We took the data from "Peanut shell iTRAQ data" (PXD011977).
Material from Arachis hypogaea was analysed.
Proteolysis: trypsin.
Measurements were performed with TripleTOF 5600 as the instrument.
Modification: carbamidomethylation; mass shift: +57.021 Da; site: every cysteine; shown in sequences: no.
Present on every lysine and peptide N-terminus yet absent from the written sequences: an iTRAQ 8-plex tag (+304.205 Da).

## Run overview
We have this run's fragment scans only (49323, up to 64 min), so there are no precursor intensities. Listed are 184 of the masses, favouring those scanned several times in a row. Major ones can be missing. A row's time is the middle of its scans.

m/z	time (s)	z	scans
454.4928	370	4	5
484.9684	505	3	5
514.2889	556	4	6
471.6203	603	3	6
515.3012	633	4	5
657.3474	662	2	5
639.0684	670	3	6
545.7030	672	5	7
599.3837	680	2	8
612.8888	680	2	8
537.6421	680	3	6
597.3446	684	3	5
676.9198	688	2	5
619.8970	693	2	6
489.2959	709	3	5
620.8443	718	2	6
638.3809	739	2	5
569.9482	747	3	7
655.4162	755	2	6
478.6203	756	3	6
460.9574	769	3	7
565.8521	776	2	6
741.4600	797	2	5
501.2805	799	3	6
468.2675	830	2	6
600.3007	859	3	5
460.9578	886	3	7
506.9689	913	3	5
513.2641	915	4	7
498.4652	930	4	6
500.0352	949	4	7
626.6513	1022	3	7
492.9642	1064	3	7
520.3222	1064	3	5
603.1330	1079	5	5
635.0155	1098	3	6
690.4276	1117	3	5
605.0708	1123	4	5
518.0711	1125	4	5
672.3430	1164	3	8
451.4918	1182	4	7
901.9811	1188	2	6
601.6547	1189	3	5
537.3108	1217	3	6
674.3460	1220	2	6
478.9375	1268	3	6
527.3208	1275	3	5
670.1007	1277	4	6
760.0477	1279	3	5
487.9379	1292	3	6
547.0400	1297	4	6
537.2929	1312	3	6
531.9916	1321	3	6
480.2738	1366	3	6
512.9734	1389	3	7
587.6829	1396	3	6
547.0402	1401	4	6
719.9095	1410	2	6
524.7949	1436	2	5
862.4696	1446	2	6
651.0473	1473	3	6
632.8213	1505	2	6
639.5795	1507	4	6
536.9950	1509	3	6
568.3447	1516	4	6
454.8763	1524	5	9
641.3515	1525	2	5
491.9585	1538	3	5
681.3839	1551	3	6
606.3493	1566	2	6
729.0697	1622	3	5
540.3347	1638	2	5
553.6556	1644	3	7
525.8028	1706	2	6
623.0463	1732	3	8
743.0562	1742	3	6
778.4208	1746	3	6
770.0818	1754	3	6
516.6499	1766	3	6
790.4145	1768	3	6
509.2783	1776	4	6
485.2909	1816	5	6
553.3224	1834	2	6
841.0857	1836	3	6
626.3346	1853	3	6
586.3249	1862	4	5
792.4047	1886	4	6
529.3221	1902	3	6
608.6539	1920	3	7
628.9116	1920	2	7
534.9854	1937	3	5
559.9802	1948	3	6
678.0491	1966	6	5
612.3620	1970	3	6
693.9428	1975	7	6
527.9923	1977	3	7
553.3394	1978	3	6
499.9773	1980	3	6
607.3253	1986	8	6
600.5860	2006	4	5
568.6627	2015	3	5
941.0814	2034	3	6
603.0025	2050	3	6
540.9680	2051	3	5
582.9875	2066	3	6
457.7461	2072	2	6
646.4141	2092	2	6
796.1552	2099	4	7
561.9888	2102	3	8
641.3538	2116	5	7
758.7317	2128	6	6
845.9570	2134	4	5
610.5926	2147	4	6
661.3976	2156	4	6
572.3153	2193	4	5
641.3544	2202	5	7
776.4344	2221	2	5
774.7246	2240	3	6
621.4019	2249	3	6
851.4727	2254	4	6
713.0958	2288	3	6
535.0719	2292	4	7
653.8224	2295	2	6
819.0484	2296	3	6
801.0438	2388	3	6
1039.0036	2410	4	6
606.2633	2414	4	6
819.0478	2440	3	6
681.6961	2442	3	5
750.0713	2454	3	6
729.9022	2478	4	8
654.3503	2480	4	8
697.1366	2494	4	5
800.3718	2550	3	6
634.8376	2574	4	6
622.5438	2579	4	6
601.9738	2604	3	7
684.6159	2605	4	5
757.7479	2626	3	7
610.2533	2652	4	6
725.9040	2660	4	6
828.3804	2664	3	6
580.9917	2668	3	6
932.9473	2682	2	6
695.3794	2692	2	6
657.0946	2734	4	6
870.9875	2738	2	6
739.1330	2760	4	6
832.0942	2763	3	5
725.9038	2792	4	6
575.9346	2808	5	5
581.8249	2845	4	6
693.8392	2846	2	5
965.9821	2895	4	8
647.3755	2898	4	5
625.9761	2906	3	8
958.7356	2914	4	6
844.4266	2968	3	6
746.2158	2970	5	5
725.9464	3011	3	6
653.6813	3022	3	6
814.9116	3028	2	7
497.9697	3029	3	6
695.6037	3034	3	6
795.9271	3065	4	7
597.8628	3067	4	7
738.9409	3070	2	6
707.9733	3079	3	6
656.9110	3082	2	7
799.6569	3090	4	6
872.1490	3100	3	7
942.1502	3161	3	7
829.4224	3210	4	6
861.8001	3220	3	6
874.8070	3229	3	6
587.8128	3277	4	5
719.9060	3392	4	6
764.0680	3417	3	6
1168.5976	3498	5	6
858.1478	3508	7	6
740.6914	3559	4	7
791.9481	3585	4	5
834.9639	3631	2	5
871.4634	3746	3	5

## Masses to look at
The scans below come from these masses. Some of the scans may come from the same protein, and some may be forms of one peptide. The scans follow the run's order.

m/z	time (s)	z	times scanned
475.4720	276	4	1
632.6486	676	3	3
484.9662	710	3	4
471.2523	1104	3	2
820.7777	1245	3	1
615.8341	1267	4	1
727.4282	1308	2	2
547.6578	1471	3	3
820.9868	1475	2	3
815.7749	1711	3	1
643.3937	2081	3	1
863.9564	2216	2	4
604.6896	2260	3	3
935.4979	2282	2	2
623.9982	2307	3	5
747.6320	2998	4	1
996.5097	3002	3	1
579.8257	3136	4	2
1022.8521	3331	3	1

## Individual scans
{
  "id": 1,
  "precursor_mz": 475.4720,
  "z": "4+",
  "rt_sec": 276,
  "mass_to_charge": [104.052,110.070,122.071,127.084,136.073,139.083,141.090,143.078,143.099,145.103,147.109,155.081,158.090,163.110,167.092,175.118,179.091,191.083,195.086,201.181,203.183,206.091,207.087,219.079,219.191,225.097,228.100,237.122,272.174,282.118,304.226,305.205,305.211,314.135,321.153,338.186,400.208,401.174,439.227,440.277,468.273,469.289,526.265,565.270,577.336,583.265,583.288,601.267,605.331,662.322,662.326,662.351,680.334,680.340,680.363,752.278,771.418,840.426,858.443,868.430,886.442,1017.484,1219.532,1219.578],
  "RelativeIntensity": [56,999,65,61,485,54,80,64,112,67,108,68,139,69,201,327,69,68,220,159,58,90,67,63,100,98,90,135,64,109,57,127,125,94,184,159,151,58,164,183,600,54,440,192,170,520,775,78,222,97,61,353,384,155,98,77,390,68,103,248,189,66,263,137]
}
Candidate: YHGHSMSDPGSTYR 99%
Source protein: Pyruvate dehydrogenase E1 component subunit alpha (Ahy_A03g011010, A0A444ZV61)
Peaks accounted for: 110.070 = immonium H, 583.288 = y5, 468.273 = b1, 136.073 = immonium Y, 526.265 = y4, 680.334 = y6, 662.351 = b3, 175.118 = y1, 1219.532 = b8, 868.430 = b5-H2O, 605.331 = b2, 195.086 = int HG, 167.092 = int HG-CO, 565.270 = y5-H2O, 886.442 = b5, 321.153 = y2-NH3, 440.277 = a1, 577.336 = a2, 439.227 = y3, 338.186 = y2, 400.208 = b4 2+, 158.090 = y1-NH3, 305.211 = intact tag, 282.118 = int GHS, 858.443 = a5, 225.097 = int HS, 601.267 = b8-H2O 2+, 191.083 = int SM-CO, 155.081 = int PG, 207.087 = int HS-H2O, 1017.484 = b6, 219.079 = int SM, 662.326 = y6-H2O, 127.084 = int PG-CO, 104.052 = immonium M

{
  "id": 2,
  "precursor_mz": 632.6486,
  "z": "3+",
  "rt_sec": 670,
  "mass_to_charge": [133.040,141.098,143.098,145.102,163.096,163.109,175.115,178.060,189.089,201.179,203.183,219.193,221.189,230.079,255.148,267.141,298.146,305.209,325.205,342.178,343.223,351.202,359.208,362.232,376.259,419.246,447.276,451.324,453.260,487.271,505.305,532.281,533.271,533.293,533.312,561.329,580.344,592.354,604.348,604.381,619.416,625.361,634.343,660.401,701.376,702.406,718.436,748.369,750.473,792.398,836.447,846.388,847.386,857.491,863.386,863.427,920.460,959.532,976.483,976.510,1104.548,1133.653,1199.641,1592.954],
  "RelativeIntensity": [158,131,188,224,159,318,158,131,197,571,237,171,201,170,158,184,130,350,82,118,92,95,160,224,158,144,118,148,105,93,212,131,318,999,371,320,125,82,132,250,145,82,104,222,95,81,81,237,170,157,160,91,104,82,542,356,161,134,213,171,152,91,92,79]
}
Candidate: GGNVCQIN(deam)NFQSPR 95%
Source protein: Subtilisin-like protease (Ahy_A04g017838, A0A445DC98)
Peaks accounted for: 533.293 = b3, 863.386 = y7, 748.369 = y6, 362.232 = b1, 976.483 = y8, 505.305 = a3, 920.460 = b6, 359.208 = y3, 255.148 = y2-NH3, 792.398 = b5, 1104.548 = y9, 342.178 = y3-NH3, 634.343 = y5, 487.271 = y4, 846.388 = y7-NH3

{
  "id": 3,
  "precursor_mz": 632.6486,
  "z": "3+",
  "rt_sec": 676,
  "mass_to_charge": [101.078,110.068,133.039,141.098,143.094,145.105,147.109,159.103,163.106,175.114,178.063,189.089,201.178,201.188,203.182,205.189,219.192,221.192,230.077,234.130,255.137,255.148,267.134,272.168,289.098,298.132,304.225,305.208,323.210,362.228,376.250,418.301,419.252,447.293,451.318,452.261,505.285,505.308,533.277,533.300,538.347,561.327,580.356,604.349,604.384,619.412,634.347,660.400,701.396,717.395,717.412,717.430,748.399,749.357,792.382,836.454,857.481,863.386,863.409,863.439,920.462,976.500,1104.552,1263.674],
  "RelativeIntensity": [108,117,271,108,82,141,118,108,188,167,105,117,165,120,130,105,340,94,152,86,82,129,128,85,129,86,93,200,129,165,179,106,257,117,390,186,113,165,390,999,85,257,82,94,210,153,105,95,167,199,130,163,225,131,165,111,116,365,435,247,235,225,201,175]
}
Same precursor as scan 2 and at about the same time. A modification may sit on another residue here, which would move the fragments between the two sites. The peaks in common include scan 2's b1, b3, b5, b6, y8 and y9.
Candidate: GGNVCQINN(deam)FQSPR 60%; alternatively GGNVCQINNFQ(deam)SPR 30%
Source protein: Subtilisin-like protease (Ahy_A04g017838, A0A445DC98)
Fragments explained for the leading candidate: 533.300 = b3, 863.409 = y7, 419.252 = b2, 920.462 = b6, 976.500 = y8, 1104.552 = y9, 362.228 = b1, 505.308 = a3, 792.382 = b5, 749.357 = y6, 255.148 = y2-NH3, 272.168 = y2

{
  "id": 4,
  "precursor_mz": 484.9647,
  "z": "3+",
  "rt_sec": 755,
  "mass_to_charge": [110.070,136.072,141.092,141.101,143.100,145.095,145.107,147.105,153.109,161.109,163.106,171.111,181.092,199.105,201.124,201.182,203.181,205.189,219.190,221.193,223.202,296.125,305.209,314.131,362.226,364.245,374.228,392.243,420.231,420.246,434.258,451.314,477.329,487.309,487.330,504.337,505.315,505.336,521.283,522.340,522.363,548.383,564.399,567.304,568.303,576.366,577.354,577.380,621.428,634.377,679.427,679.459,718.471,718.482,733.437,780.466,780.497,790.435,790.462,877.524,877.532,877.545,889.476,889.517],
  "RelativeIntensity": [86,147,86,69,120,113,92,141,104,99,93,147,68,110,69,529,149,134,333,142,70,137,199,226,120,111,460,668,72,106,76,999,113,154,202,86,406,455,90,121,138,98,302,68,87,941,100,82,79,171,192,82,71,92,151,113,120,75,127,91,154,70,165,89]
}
Candidate: SIAPTDLK 99%
Source protein: methylcrotonoyl-CoA carboxylase (Ahy_B10g103347, A0A444X3D6)
Peaks accounted for: 451.314 = y1, 576.366 = b3, 392.243 = b1, 505.336 = b2, 564.399 = y2, 314.131 = int PTD, 305.209 = intact tag, 679.427 = y3, 889.476 = b6, 487.309 = b2-H2O, 877.532 = y5, 296.125 = int PTD-H2O, 477.329 = a2, 780.466 = y4, 364.245 = a1

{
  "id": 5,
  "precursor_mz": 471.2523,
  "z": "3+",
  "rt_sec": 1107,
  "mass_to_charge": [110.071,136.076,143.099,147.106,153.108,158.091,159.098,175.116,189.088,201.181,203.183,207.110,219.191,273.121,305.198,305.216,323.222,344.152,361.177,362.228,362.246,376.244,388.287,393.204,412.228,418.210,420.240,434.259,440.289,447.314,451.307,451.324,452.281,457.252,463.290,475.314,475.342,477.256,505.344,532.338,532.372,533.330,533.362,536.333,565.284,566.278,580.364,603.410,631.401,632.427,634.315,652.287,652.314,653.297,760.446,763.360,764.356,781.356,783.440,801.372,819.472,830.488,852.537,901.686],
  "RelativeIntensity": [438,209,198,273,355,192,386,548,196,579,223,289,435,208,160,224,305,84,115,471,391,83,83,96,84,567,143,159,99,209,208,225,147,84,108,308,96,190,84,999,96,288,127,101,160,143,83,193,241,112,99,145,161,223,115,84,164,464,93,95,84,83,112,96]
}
Candidate: GLGVESFGADR 99%
Source protein: a variant or close relative of Pyruvate dehydrogenase E1 component subunit alpha (Ahy_A03g011010, A0A444ZV61)
Peaks accounted for: 532.338 = b3, 418.210 = y4, 175.116 = y1, 362.228 = b1, 781.356 = y7, 475.314 = b2, 631.401 = b4, 447.314 = a2, 273.121 = y2-NH3, 603.410 = a4, 158.091 = y1-NH3, 652.314 = y6, 760.446 = b5, 361.177 = y3, 344.152 = y3-NH3

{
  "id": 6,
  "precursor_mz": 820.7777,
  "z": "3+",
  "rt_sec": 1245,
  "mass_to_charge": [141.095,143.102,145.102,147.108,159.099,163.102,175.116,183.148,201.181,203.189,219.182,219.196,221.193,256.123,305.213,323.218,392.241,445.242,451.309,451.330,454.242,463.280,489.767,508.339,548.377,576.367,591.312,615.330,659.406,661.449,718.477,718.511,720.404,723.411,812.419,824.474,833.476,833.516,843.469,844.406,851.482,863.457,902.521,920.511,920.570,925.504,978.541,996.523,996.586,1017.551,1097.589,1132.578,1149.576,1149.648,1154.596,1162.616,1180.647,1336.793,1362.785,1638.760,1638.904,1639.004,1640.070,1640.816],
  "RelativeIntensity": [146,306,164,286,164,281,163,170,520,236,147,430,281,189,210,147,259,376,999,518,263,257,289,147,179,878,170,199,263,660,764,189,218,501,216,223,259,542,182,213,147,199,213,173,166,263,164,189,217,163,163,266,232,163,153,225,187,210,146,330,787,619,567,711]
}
Candidate: SAIM(ox)TTATTLDNSN(deam)GPIK 90%
Source protein: Subtilisin-like protease (Ahy_A04g017838, A0A445DC98)
Peaks accounted for: 451.309 = y1, 576.367 = b3, 718.477 = y4, 661.449 = y3, 833.516 = y5, 723.411 = b4, 1132.578 = y8-NH3, 659.406 = b4-CH4SO, 925.504 = b6, 392.241 = b1, 463.280 = b2, 902.521 = y6-H2O, 305.213 = intact tag, 996.523 = b7, 548.377 = a3, 978.541 = b7-H2O, 1017.551 = y7-NH3, 1097.589 = b8

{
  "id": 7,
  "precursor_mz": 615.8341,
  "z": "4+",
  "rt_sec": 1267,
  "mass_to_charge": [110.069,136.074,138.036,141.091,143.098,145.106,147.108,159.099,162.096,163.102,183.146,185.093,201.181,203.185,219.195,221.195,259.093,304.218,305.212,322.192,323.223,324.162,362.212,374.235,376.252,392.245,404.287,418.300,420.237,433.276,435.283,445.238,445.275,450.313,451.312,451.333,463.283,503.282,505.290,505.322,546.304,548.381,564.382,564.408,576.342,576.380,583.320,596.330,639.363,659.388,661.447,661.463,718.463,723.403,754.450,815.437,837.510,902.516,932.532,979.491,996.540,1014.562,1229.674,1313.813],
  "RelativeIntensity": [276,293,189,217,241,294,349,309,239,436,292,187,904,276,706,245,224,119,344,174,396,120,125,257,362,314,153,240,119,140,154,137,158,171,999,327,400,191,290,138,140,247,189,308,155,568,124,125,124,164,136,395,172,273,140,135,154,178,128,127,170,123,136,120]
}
The same neutral mass as scan 6, in a different charge state and at about the same time. Recurring here: that scan's b1, b2, b4, b7, y1, y3 and y4.
Candidate: SAIM(ox)TTATTLDNSN(deam)GPIK 60%; alternatively SAIM(ox)TTATTLDN(deam)SNGPIK 15%; alternatively SAIM(ox)TTATTLDNSNGPIK selected as M+1 10%
Source protein: Subtilisin-like protease (Ahy_A04g017838, A0A445DC98)
Fragments explained for the leading candidate: 451.312 = y1, 463.283 = b2, 661.463 = y3, 305.212 = intact tag, 392.245 = b1, 564.408 = y2, 723.403 = b4, 548.381 = a3, 902.516 = y6-H2O, 718.463 = y4, 996.540 = b7, 445.275 = b2-H2O, 435.283 = a2, 932.532 = b7-CH4SO

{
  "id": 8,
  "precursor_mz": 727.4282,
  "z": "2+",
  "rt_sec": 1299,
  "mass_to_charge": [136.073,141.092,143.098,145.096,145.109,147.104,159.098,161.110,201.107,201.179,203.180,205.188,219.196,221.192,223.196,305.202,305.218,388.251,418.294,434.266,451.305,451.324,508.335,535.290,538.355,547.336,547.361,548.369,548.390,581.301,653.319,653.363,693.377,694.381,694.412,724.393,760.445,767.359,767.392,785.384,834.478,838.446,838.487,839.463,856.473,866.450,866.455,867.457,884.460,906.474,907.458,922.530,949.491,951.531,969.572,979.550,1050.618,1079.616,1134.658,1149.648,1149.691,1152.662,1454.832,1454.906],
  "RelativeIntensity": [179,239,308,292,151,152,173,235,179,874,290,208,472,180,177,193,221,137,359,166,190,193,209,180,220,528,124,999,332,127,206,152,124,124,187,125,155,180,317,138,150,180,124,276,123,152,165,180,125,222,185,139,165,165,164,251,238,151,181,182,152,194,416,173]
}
Candidate: IEFPDPK 98%
Source protein: C2 domain-containing protein (Ahy_A07g031226, A0A445C3B8)
Peaks accounted for: 548.369 = y2, 547.336 = b2, 418.294 = b1, 906.474 = b5, 451.324 = y1, 694.412 = b3, 760.445 = y4

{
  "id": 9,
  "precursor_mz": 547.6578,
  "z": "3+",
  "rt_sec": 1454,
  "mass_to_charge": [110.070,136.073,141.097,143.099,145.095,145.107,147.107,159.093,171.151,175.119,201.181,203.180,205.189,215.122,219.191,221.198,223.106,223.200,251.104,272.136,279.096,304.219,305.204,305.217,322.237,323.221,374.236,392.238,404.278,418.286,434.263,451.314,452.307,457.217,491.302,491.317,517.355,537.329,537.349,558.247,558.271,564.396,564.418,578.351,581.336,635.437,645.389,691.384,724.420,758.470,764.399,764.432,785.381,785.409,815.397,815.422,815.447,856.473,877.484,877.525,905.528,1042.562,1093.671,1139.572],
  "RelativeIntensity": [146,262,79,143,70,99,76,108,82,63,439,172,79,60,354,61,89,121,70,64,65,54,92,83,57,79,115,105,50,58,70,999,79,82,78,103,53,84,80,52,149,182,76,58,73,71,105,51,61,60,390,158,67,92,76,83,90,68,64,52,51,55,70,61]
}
Candidate: SVSEGLEALK 99%
Source protein: Subtilisin-like protease (Ahy_A04g017838, A0A445DC98)
Peaks accounted for: 451.314 = y1, 764.399 = b5, 564.396 = y2, 374.236 = y4-NH3 2+, 392.238 = b1, 491.317 = b2, 635.437 = y3, 877.484 = b6, 578.351 = b3

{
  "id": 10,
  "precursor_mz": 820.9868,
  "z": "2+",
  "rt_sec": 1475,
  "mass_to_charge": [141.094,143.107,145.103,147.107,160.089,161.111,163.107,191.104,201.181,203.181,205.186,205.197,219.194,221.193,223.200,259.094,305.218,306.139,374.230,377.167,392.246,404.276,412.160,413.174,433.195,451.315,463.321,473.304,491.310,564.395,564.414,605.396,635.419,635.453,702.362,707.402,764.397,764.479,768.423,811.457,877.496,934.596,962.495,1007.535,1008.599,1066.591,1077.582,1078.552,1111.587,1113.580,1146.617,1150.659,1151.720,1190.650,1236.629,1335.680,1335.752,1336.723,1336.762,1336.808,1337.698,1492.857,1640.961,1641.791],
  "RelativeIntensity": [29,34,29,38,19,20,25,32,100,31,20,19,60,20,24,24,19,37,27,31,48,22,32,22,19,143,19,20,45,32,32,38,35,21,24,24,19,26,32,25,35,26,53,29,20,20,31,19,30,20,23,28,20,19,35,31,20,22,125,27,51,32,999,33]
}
Same neutral mass as scan 9, at another charge and at about the same time. The peaks in common include that scan's b1, b2, b5, b6, y1 and y2.
Candidate: SVSEGLEALK 99%
Source protein: Subtilisin-like protease (Ahy_A04g017838, A0A445DC98)
Peaks accounted for: 1640.961 = prec, 451.315 = y1, 392.246 = b1, 491.310 = b2, 877.496 = b6, 564.395 = y2, 1077.582 = b8, 1150.659 = y8, 934.596 = y6, 764.479 = y4, 473.304 = b2-H2O, 463.321 = a2, 764.397 = b5, 1190.650 = b9

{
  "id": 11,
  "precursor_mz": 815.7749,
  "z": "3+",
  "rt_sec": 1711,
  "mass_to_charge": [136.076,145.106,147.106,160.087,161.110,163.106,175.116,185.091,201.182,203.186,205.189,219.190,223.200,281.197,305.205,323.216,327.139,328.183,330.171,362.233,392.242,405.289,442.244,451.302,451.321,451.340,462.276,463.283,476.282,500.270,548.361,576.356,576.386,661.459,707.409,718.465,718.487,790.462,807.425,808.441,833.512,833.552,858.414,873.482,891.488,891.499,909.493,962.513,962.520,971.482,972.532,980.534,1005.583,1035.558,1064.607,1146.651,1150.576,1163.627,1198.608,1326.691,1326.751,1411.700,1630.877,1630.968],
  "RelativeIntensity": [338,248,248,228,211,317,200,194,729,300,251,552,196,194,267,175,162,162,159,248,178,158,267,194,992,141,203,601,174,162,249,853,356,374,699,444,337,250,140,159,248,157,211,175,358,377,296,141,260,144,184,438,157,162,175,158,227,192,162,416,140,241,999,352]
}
Compared with scan 6, this peptide measures about 15.01 Da lighter. Recurring here: that scan's b1, b2, b3, y1, y3, y4 and y5.
Candidate: SAIMTTATTLDN(deam)SN(deam)GPIK 95%
Source protein: Subtilisin-like protease (Ahy_A04g017838, A0A445DC98)
Peaks accounted for: 451.321 = y1, 576.356 = b3, 707.409 = b4, 463.283 = b2, 980.534 = b7, 661.459 = y3, 891.488 = b6-H2O, 718.487 = y4, 909.493 = b6, 962.520 = b7-H2O, 548.361 = a3, 833.512 = y5, 1150.576 = y8, 392.242 = b1, 1035.558 = y7, 808.441 = b5

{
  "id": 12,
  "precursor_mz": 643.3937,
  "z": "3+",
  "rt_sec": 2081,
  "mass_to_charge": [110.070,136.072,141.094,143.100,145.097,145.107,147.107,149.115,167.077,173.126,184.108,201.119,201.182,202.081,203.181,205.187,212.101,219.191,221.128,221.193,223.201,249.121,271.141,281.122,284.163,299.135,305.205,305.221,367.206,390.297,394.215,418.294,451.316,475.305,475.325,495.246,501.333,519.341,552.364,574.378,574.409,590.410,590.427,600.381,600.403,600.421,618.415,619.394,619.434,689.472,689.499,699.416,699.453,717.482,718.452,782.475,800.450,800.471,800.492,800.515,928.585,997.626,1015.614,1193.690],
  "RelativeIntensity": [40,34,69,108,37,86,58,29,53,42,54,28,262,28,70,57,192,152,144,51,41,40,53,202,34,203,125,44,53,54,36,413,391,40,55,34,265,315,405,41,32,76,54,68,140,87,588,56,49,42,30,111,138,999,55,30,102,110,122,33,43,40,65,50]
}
Candidate: ITVVPNSLTFTK 99%
Source protein: Subtilisin-like protease (Ahy_A04g017838, A0A445DC98)
Peaks accounted for: 717.482 = b4, 618.415 = b3, 418.294 = b1, 552.364 = y2, 451.316 = y1, 519.341 = b2, 501.333 = b2-H2O, 299.135 = int PNS, 281.122 = int PNS-H2O, 212.101 = int PN, 600.403 = b3-H2O, 800.492 = y4, 590.410 = a3, 1015.614 = b7, 184.108 = int PN-CO, 390.297 = a1, 1193.690 = y8-H2O, 928.585 = b6, 782.475 = y4-H2O, 202.081 = int NS

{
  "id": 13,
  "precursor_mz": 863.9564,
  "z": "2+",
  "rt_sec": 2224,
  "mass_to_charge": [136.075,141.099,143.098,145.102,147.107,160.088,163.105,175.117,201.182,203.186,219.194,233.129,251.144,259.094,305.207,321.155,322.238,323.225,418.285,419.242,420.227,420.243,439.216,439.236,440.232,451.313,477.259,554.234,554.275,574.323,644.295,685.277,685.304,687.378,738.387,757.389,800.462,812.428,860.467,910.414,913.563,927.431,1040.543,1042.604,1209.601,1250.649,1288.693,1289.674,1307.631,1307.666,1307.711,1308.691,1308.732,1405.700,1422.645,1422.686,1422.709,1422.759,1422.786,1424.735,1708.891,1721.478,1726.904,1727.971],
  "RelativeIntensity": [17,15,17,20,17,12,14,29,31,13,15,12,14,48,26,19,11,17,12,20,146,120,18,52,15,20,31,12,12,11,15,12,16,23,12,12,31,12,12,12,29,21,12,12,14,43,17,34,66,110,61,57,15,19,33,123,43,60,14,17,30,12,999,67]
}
Candidate: N(deam)GPIILEMDTYR 95%
Source protein: Pyruvate dehydrogenase E1 component subunit alpha (Ahy_A03g011010, A0A444ZV61)
Peaks accounted for: 1726.904 = prec, 420.243 = b1, 1307.666 = y11, 439.236 = y3, 1250.649 = y10, 1289.674 = y11-H2O, 477.259 = b2, 913.563 = b6, 175.117 = y1, 927.431 = y7, 321.155 = y2-NH3, 136.075 = immonium Y, 1288.693 = b9, 685.304 = y5, 910.414 = y7-NH3, 1042.604 = b7, 574.323 = b3

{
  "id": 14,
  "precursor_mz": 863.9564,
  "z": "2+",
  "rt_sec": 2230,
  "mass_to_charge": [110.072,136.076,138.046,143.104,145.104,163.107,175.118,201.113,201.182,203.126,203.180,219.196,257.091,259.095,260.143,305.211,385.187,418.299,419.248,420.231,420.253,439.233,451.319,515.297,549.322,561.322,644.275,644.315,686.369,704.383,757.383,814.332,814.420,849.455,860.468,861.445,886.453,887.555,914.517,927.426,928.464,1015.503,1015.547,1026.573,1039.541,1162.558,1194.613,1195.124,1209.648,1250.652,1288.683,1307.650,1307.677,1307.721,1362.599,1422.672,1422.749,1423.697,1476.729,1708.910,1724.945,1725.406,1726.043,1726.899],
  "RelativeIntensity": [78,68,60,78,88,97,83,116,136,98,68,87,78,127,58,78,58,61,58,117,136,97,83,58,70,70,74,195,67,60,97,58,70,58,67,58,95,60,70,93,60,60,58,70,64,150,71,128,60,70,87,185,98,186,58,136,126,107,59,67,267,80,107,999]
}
Same precursor as scan 13 and at about the same time. Recurring here: scan 13's b9, y1, y3, y7, y10 and y11.
Candidate: N(deam)GPIILEMDTYR 55%
Source protein: Pyruvate dehydrogenase E1 component subunit alpha (Ahy_A03g011010, A0A444ZV61), if the peptide is right
Peaks accounted for: 1726.899 = prec, 420.231 = b1, 1307.677 = y11, 439.233 = y3, 927.426 = y7, 1288.683 = b9, 175.118 = y1, 1250.652 = y10, 136.076 = immonium Y, 814.332 = y6

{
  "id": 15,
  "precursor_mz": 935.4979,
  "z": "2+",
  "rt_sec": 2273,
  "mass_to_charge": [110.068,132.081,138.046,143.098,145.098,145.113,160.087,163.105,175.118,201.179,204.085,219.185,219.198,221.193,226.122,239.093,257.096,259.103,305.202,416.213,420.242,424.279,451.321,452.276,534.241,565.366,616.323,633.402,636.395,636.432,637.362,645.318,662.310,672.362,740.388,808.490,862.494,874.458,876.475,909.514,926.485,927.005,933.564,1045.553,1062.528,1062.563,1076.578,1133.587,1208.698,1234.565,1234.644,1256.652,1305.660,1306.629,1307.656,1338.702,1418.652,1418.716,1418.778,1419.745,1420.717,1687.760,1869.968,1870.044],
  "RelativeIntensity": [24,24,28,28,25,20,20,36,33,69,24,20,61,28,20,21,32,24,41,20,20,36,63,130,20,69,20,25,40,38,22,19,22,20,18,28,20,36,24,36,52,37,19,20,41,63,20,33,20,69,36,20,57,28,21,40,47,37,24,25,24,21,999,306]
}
Candidate: FLAGDTSVLQNMNR 99%
Source protein: Cupin type-1 domain-containing protein (Ahy_B05g079403, A0A444Z9S0)
Peaks accounted for: 1869.968 = prec, 452.276 = b1, 1234.565 = y11, 565.366 = b2, 926.485 = prec-H2O 2+, 1062.528 = y9, 636.395 = b3, 1418.716 = y13, 874.458 = y7, 424.279 = a1, 909.514 = b6, 175.118 = y1, 662.310 = y5, 534.241 = y4, 1208.698 = b9

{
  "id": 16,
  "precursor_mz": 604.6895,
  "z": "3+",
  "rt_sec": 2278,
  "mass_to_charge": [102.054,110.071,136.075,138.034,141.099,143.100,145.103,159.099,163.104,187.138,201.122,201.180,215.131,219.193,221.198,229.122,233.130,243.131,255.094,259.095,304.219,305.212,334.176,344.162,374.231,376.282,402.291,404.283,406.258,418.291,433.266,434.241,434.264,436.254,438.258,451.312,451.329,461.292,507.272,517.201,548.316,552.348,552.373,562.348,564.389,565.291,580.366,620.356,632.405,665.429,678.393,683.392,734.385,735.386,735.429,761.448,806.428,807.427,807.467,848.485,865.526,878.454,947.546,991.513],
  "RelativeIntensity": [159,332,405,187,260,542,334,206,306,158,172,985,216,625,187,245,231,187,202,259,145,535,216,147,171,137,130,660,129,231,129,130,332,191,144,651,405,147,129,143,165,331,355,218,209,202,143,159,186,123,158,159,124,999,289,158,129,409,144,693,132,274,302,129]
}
Candidate: VSEDLVEAITK 99%
Source protein: Cupin type-1 domain-containing protein (Ahy_B05g079403, A0A444Z9S0)
Peaks accounted for: 735.386 = b4, 404.283 = b1, 451.312 = y1, 305.212 = intact tag, 552.373 = y2, 947.546 = b6, 102.054 = immonium E, 620.356 = b3, 376.282 = a1, 865.526 = y5, 433.266 = y5 2+

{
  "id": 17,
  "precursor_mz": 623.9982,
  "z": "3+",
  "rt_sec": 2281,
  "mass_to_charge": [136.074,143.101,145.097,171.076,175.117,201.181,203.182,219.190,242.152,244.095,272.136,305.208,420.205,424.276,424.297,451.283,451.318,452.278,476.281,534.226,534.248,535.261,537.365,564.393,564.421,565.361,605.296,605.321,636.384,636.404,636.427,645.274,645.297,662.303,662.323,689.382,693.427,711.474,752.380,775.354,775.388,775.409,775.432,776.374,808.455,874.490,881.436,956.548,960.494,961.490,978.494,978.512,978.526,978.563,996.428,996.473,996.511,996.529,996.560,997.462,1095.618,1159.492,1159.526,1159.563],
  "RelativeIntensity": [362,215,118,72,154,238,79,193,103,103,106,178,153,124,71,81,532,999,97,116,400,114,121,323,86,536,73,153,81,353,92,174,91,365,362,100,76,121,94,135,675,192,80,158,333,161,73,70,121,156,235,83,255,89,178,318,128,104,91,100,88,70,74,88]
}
The same neutral mass as scan 15, in a different charge state and at about the same time. The peaks in common include scan 15's b1, b2, b3, y1, y4 and y5.
Candidate: FLAGDTSVLQNMNR 99%
Source protein: Cupin type-1 domain-containing protein (Ahy_B05g079403, A0A444Z9S0)
Peaks accounted for: 452.278 = b1, 775.388 = y6, 565.361 = b2, 534.248 = y4, 662.303 = y5, 636.404 = b3, 808.455 = b5, 978.526 = b7-H2O, 645.274 = y5-NH3, 961.490 = y8, 175.117 = y1, 420.205 = y3, 537.365 = a2, 272.136 = y2-NH3, 996.529 = b7, 242.152 = int LQ, 244.095 = int AGD, 1095.618 = b8, 1159.563 = y10-H2O, 693.427 = b4

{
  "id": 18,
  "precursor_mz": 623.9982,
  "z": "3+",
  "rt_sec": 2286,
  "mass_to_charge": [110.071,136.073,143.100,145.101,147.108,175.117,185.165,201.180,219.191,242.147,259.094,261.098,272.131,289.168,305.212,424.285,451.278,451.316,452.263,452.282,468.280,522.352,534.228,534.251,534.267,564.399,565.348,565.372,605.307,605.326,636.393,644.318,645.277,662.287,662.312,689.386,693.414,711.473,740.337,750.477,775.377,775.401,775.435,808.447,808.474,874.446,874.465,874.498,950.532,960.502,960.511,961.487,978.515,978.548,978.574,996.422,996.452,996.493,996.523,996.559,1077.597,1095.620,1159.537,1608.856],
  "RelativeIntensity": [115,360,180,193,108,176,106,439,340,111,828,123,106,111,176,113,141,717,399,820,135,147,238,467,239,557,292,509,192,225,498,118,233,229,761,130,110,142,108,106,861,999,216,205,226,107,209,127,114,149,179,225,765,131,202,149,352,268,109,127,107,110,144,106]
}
The same precursor as scan 17 and at about the same time. The peaks in common include that scan's b5, b7, b8, y1, y4, y5, y6 and y8.
Candidate: FLAGDTSVLQNMNR 99%
Source protein: Cupin type-1 domain-containing protein (Ahy_B05g079403, A0A444Z9S0)
Peaks accounted for: 775.377 = y6, 452.282 = b1, 978.515 = b7-H2O, 662.312 = y5, 565.372 = b2, 636.393 = b3, 534.251 = y4, 645.277 = y5-NH3, 961.487 = y8, 874.465 = y7, 808.447 = b5, 175.117 = y1, 305.212 = intact tag, 1159.537 = y10-H2O, 644.318 = y12-H2O 2+, 424.285 = a1, 289.168 = y2, 693.414 = b4, 1095.620 = b8, 996.523 = b7, 1077.597 = b8-H2O, 272.131 = y2-NH3

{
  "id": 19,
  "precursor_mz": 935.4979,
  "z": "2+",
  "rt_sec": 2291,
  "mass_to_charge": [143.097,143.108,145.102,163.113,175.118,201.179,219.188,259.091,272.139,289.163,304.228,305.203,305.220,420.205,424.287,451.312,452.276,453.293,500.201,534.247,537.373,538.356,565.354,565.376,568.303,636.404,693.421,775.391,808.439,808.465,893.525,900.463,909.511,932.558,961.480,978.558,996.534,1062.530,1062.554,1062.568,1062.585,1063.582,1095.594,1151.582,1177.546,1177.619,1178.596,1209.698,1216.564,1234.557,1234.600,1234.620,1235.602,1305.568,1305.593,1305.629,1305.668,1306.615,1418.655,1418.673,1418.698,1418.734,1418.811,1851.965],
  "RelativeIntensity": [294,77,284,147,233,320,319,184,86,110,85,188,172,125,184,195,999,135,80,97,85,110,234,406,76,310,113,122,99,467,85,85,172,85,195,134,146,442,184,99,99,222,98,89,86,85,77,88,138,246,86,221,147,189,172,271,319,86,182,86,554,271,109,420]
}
The same precursor as scan 15 and at about the same time. The peaks in common include scan 15's b1, b2, b3, b6, y1, y4, y9 and y13.
Candidate: FLAGDTSVLQNMNR 99%
Source protein: Cupin type-1 domain-containing protein (Ahy_B05g079403, A0A444Z9S0)
Peaks accounted for: 452.276 = b1, 1418.698 = y13, 1062.530 = y9, 636.404 = b3, 1305.629 = y12, 565.354 = b2, 175.118 = y1, 961.480 = y8, 424.287 = a1, 909.511 = b6, 996.534 = b7, 1216.564 = y11-H2O, 420.205 = y3, 775.391 = y6, 693.421 = b4, 289.163 = y2, 808.439 = b5, 1095.594 = b8, 534.247 = y4, 1234.600 = y11, 272.139 = y2-NH3, 1177.546 = y10, 537.373 = a2

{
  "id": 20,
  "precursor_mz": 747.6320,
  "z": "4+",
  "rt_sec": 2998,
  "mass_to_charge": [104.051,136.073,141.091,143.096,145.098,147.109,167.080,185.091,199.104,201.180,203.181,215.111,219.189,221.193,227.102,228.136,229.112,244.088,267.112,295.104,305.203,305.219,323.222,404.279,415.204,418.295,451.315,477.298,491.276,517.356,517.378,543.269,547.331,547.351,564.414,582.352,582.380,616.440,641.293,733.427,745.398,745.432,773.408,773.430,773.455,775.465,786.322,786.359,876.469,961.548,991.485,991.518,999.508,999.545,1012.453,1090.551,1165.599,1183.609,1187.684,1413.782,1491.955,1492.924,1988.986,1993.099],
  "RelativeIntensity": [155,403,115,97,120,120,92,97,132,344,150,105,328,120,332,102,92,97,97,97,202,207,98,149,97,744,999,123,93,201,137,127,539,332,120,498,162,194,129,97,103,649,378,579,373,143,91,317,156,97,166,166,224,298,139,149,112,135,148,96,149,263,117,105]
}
Candidate: IEPEPEPSMVQQDIVDMYMK 99%
Source protein: C2 domain-containing protein (Ahy_A07g031226, A0A445C3B8)
Peaks accounted for: 451.315 = y1, 418.295 = b1, 745.432 = y3, 773.430 = b4, 547.331 = b2, 582.352 = y2, 999.545 = b6, 991.485 = y5, 876.469 = y4, 104.051 = immonium M, 1090.551 = y6, 1183.609 = b8, 641.293 = int PEPSMV, 1988.986 = y14, 1165.599 = b8-H2O

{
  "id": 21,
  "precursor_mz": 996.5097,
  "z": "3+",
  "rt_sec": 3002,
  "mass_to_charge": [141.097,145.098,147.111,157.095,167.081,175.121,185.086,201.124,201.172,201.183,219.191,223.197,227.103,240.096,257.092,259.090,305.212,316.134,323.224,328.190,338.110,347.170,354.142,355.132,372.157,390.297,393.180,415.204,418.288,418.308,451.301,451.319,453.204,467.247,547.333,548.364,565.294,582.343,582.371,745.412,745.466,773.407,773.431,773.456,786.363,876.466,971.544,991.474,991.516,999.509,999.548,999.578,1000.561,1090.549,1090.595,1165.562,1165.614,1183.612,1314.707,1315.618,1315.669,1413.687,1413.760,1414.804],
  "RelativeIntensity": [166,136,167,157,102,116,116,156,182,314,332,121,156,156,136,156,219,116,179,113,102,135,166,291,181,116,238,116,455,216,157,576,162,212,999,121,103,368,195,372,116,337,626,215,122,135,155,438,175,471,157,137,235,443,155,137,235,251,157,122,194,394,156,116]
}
Same neutral mass as scan 20, at another charge and at about the same time. Recurring here: that scan's b2, b4, b6, b8, y1, y4, y5 and y6.
Candidate: IEPEPEPSMVQQDIVDMYMK 90%
Source protein: C2 domain-containing protein (Ahy_A07g031226, A0A445C3B8)
Peaks accounted for: 547.333 = b2, 773.431 = b4, 451.319 = y1, 1090.549 = y6, 991.474 = y5, 745.412 = y3, 1183.612 = b8, 1165.614 = b8-H2O, 305.212 = intact tag, 999.548 = b6, 876.466 = y4, 390.297 = a1

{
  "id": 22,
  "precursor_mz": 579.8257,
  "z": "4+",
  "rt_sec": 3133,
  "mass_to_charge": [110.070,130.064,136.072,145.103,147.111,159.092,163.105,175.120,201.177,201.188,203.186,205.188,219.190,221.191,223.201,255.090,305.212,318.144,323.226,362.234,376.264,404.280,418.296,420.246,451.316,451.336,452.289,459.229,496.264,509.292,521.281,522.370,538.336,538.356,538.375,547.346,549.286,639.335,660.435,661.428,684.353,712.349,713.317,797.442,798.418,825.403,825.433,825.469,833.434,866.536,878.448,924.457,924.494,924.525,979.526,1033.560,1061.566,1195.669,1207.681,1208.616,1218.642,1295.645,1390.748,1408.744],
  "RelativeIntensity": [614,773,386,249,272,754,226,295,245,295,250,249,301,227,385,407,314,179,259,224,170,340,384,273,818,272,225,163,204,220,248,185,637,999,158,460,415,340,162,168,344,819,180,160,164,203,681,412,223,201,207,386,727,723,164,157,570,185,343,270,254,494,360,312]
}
Candidate: DEYIVHFSLWAISK 99%
Source protein: Alpha-galactosidase (Ahy_A10g050066, A0A445B8K1)
Peaks accounted for: 538.356 = y2, 712.349 = b3, 451.316 = y1, 159.092 = immonium W, 924.494 = b5, 825.433 = b4, 110.070 = immonium H, 1061.566 = b6, 1295.645 = b8, 549.286 = b2, 1390.748 = b9-H2O, 684.353 = a3, 639.335 = b8-H2O 2+, 305.212 = intact tag, 1408.744 = b9, 420.246 = b1, 1208.616 = b7, 521.281 = a2, 833.434 = b11 2+, 797.442 = a4, 1033.560 = a6

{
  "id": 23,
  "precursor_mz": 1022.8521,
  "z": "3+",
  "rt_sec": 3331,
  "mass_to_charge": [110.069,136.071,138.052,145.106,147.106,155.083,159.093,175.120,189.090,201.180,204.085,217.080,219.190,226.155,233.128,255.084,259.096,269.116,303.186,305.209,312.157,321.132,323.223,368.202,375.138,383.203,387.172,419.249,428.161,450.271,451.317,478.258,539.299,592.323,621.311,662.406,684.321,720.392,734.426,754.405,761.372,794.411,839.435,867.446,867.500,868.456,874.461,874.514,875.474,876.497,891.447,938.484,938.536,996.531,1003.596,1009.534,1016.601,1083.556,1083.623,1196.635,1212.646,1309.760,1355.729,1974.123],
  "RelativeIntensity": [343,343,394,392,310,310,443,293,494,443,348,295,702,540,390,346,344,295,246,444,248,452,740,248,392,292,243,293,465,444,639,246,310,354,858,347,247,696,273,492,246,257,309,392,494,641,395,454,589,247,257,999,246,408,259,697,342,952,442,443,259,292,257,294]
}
Candidate: NSDVFAANSTAMQDLISELQSHVQR selected as M+1 95%
Source protein: methylcrotonoyl-CoA carboxylase (Ahy_B10g103347, A0A444X3D6)
Peaks accounted for: 938.484 = b6, 1083.556 = y9, 621.311 = b3, 1009.534 = b7, 720.392 = b4, 868.456 = b5 13C, 754.405 = y6, 1196.635 = y10, 996.531 = y8, 867.446 = b5, 110.069 = immonium H, 539.299 = y4, 175.120 = y1, 419.249 = b1

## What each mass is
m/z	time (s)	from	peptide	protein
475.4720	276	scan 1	YHGHSMSDPGSTYR	Pyruvate dehydrogenase E1 component subunit alpha (A0A444ZV61)
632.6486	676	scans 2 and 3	GGNVCQIN(deam)NFQSPR	Subtilisin-like protease (A0A445DC98)
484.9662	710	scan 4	SIAPTDLK	methylcrotonoyl-CoA carboxylase (A0A444X3D6)
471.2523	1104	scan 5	GLGVESFGADR	a variant or close relative of Pyruvate dehydrogenase E1 component subunit alpha (A0A444ZV61)
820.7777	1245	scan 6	SAIM(ox)TTATTLDNSN(deam)GPIK	Subtilisin-like protease (A0A445DC98)
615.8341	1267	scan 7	SAIM(ox)TTATTLDNSN(deam)GPIK (uncertain)	Subtilisin-like protease (A0A445DC98)
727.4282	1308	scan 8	IEFPDPK	C2 domain-containing protein (A0A445C3B8)
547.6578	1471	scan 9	SVSEGLEALK	Subtilisin-like protease (A0A445DC98)
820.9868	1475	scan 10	SVSEGLEALK	Subtilisin-like protease (A0A445DC98)
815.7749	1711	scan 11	SAIMTTATTLDN(deam)SN(deam)GPIK	Subtilisin-like protease (A0A445DC98)
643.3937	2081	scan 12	ITVVPNSLTFTK	Subtilisin-like protease (A0A445DC98)
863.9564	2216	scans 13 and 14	N(deam)GPIILEMDTYR	Pyruvate dehydrogenase E1 component subunit alpha (A0A444ZV61)
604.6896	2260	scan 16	VSEDLVEAITK	Cupin type-1 domain-containing protein (A0A444Z9S0)
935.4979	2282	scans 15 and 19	FLAGDTSVLQNMNR	Cupin type-1 domain-containing protein (A0A444Z9S0)
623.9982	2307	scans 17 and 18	FLAGDTSVLQNMNR	Cupin type-1 domain-containing protein (A0A444Z9S0)
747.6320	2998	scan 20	IEPEPEPSMVQQDIVDMYMK	C2 domain-containing protein (A0A445C3B8)
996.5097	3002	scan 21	IEPEPEPSMVQQDIVDMYMK	C2 domain-containing protein (A0A445C3B8)
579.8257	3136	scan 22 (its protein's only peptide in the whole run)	DEYIVHFSLWAISK	Alpha-galactosidase (A0A445B8K1) (rests on one peptide)
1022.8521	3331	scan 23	NSDVFAANSTAMQDLISELQSHVQR selected as M+1	methylcrotonoyl-CoA carboxylase (A0A444X3D6)

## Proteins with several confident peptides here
- Scans 1, 5 and 13: 3 peptides of Pyruvate dehydrogenase E1 component subunit alpha (Ahy_A03g011010, A0A444ZV61) or of its close relatives. Scan 14 may belong here too.
- Scans 2, 3, 6, 7, 9, 10, 11 and 12: 4 peptides of Subtilisin-like protease (Ahy_A04g017838, A0A445DC98). These scans cover residues 174-187, 435-444, 609-626 and 738-749 of its 795 residues.
- Scans 4 and 23: 2 peptides of methylcrotonoyl-CoA carboxylase (Ahy_B10g103347, A0A444X3D6). These scans cover residues 39-63 and 341-348 of its 595 residues.
- Scans 8, 20 and 21: 2 peptides of C2 domain-containing protein (Ahy_A07g031226, A0A445C3B8). These scans cover residues 211-217 and 312-331 of its 385 residues.
- Scans 15, 16, 17, 18 and 19: 2 peptides of Cupin type-1 domain-containing protein (Ahy_B05g079403, A0A444Z9S0). These scans cover residues 175-185 and 373-386 of its 659 residues.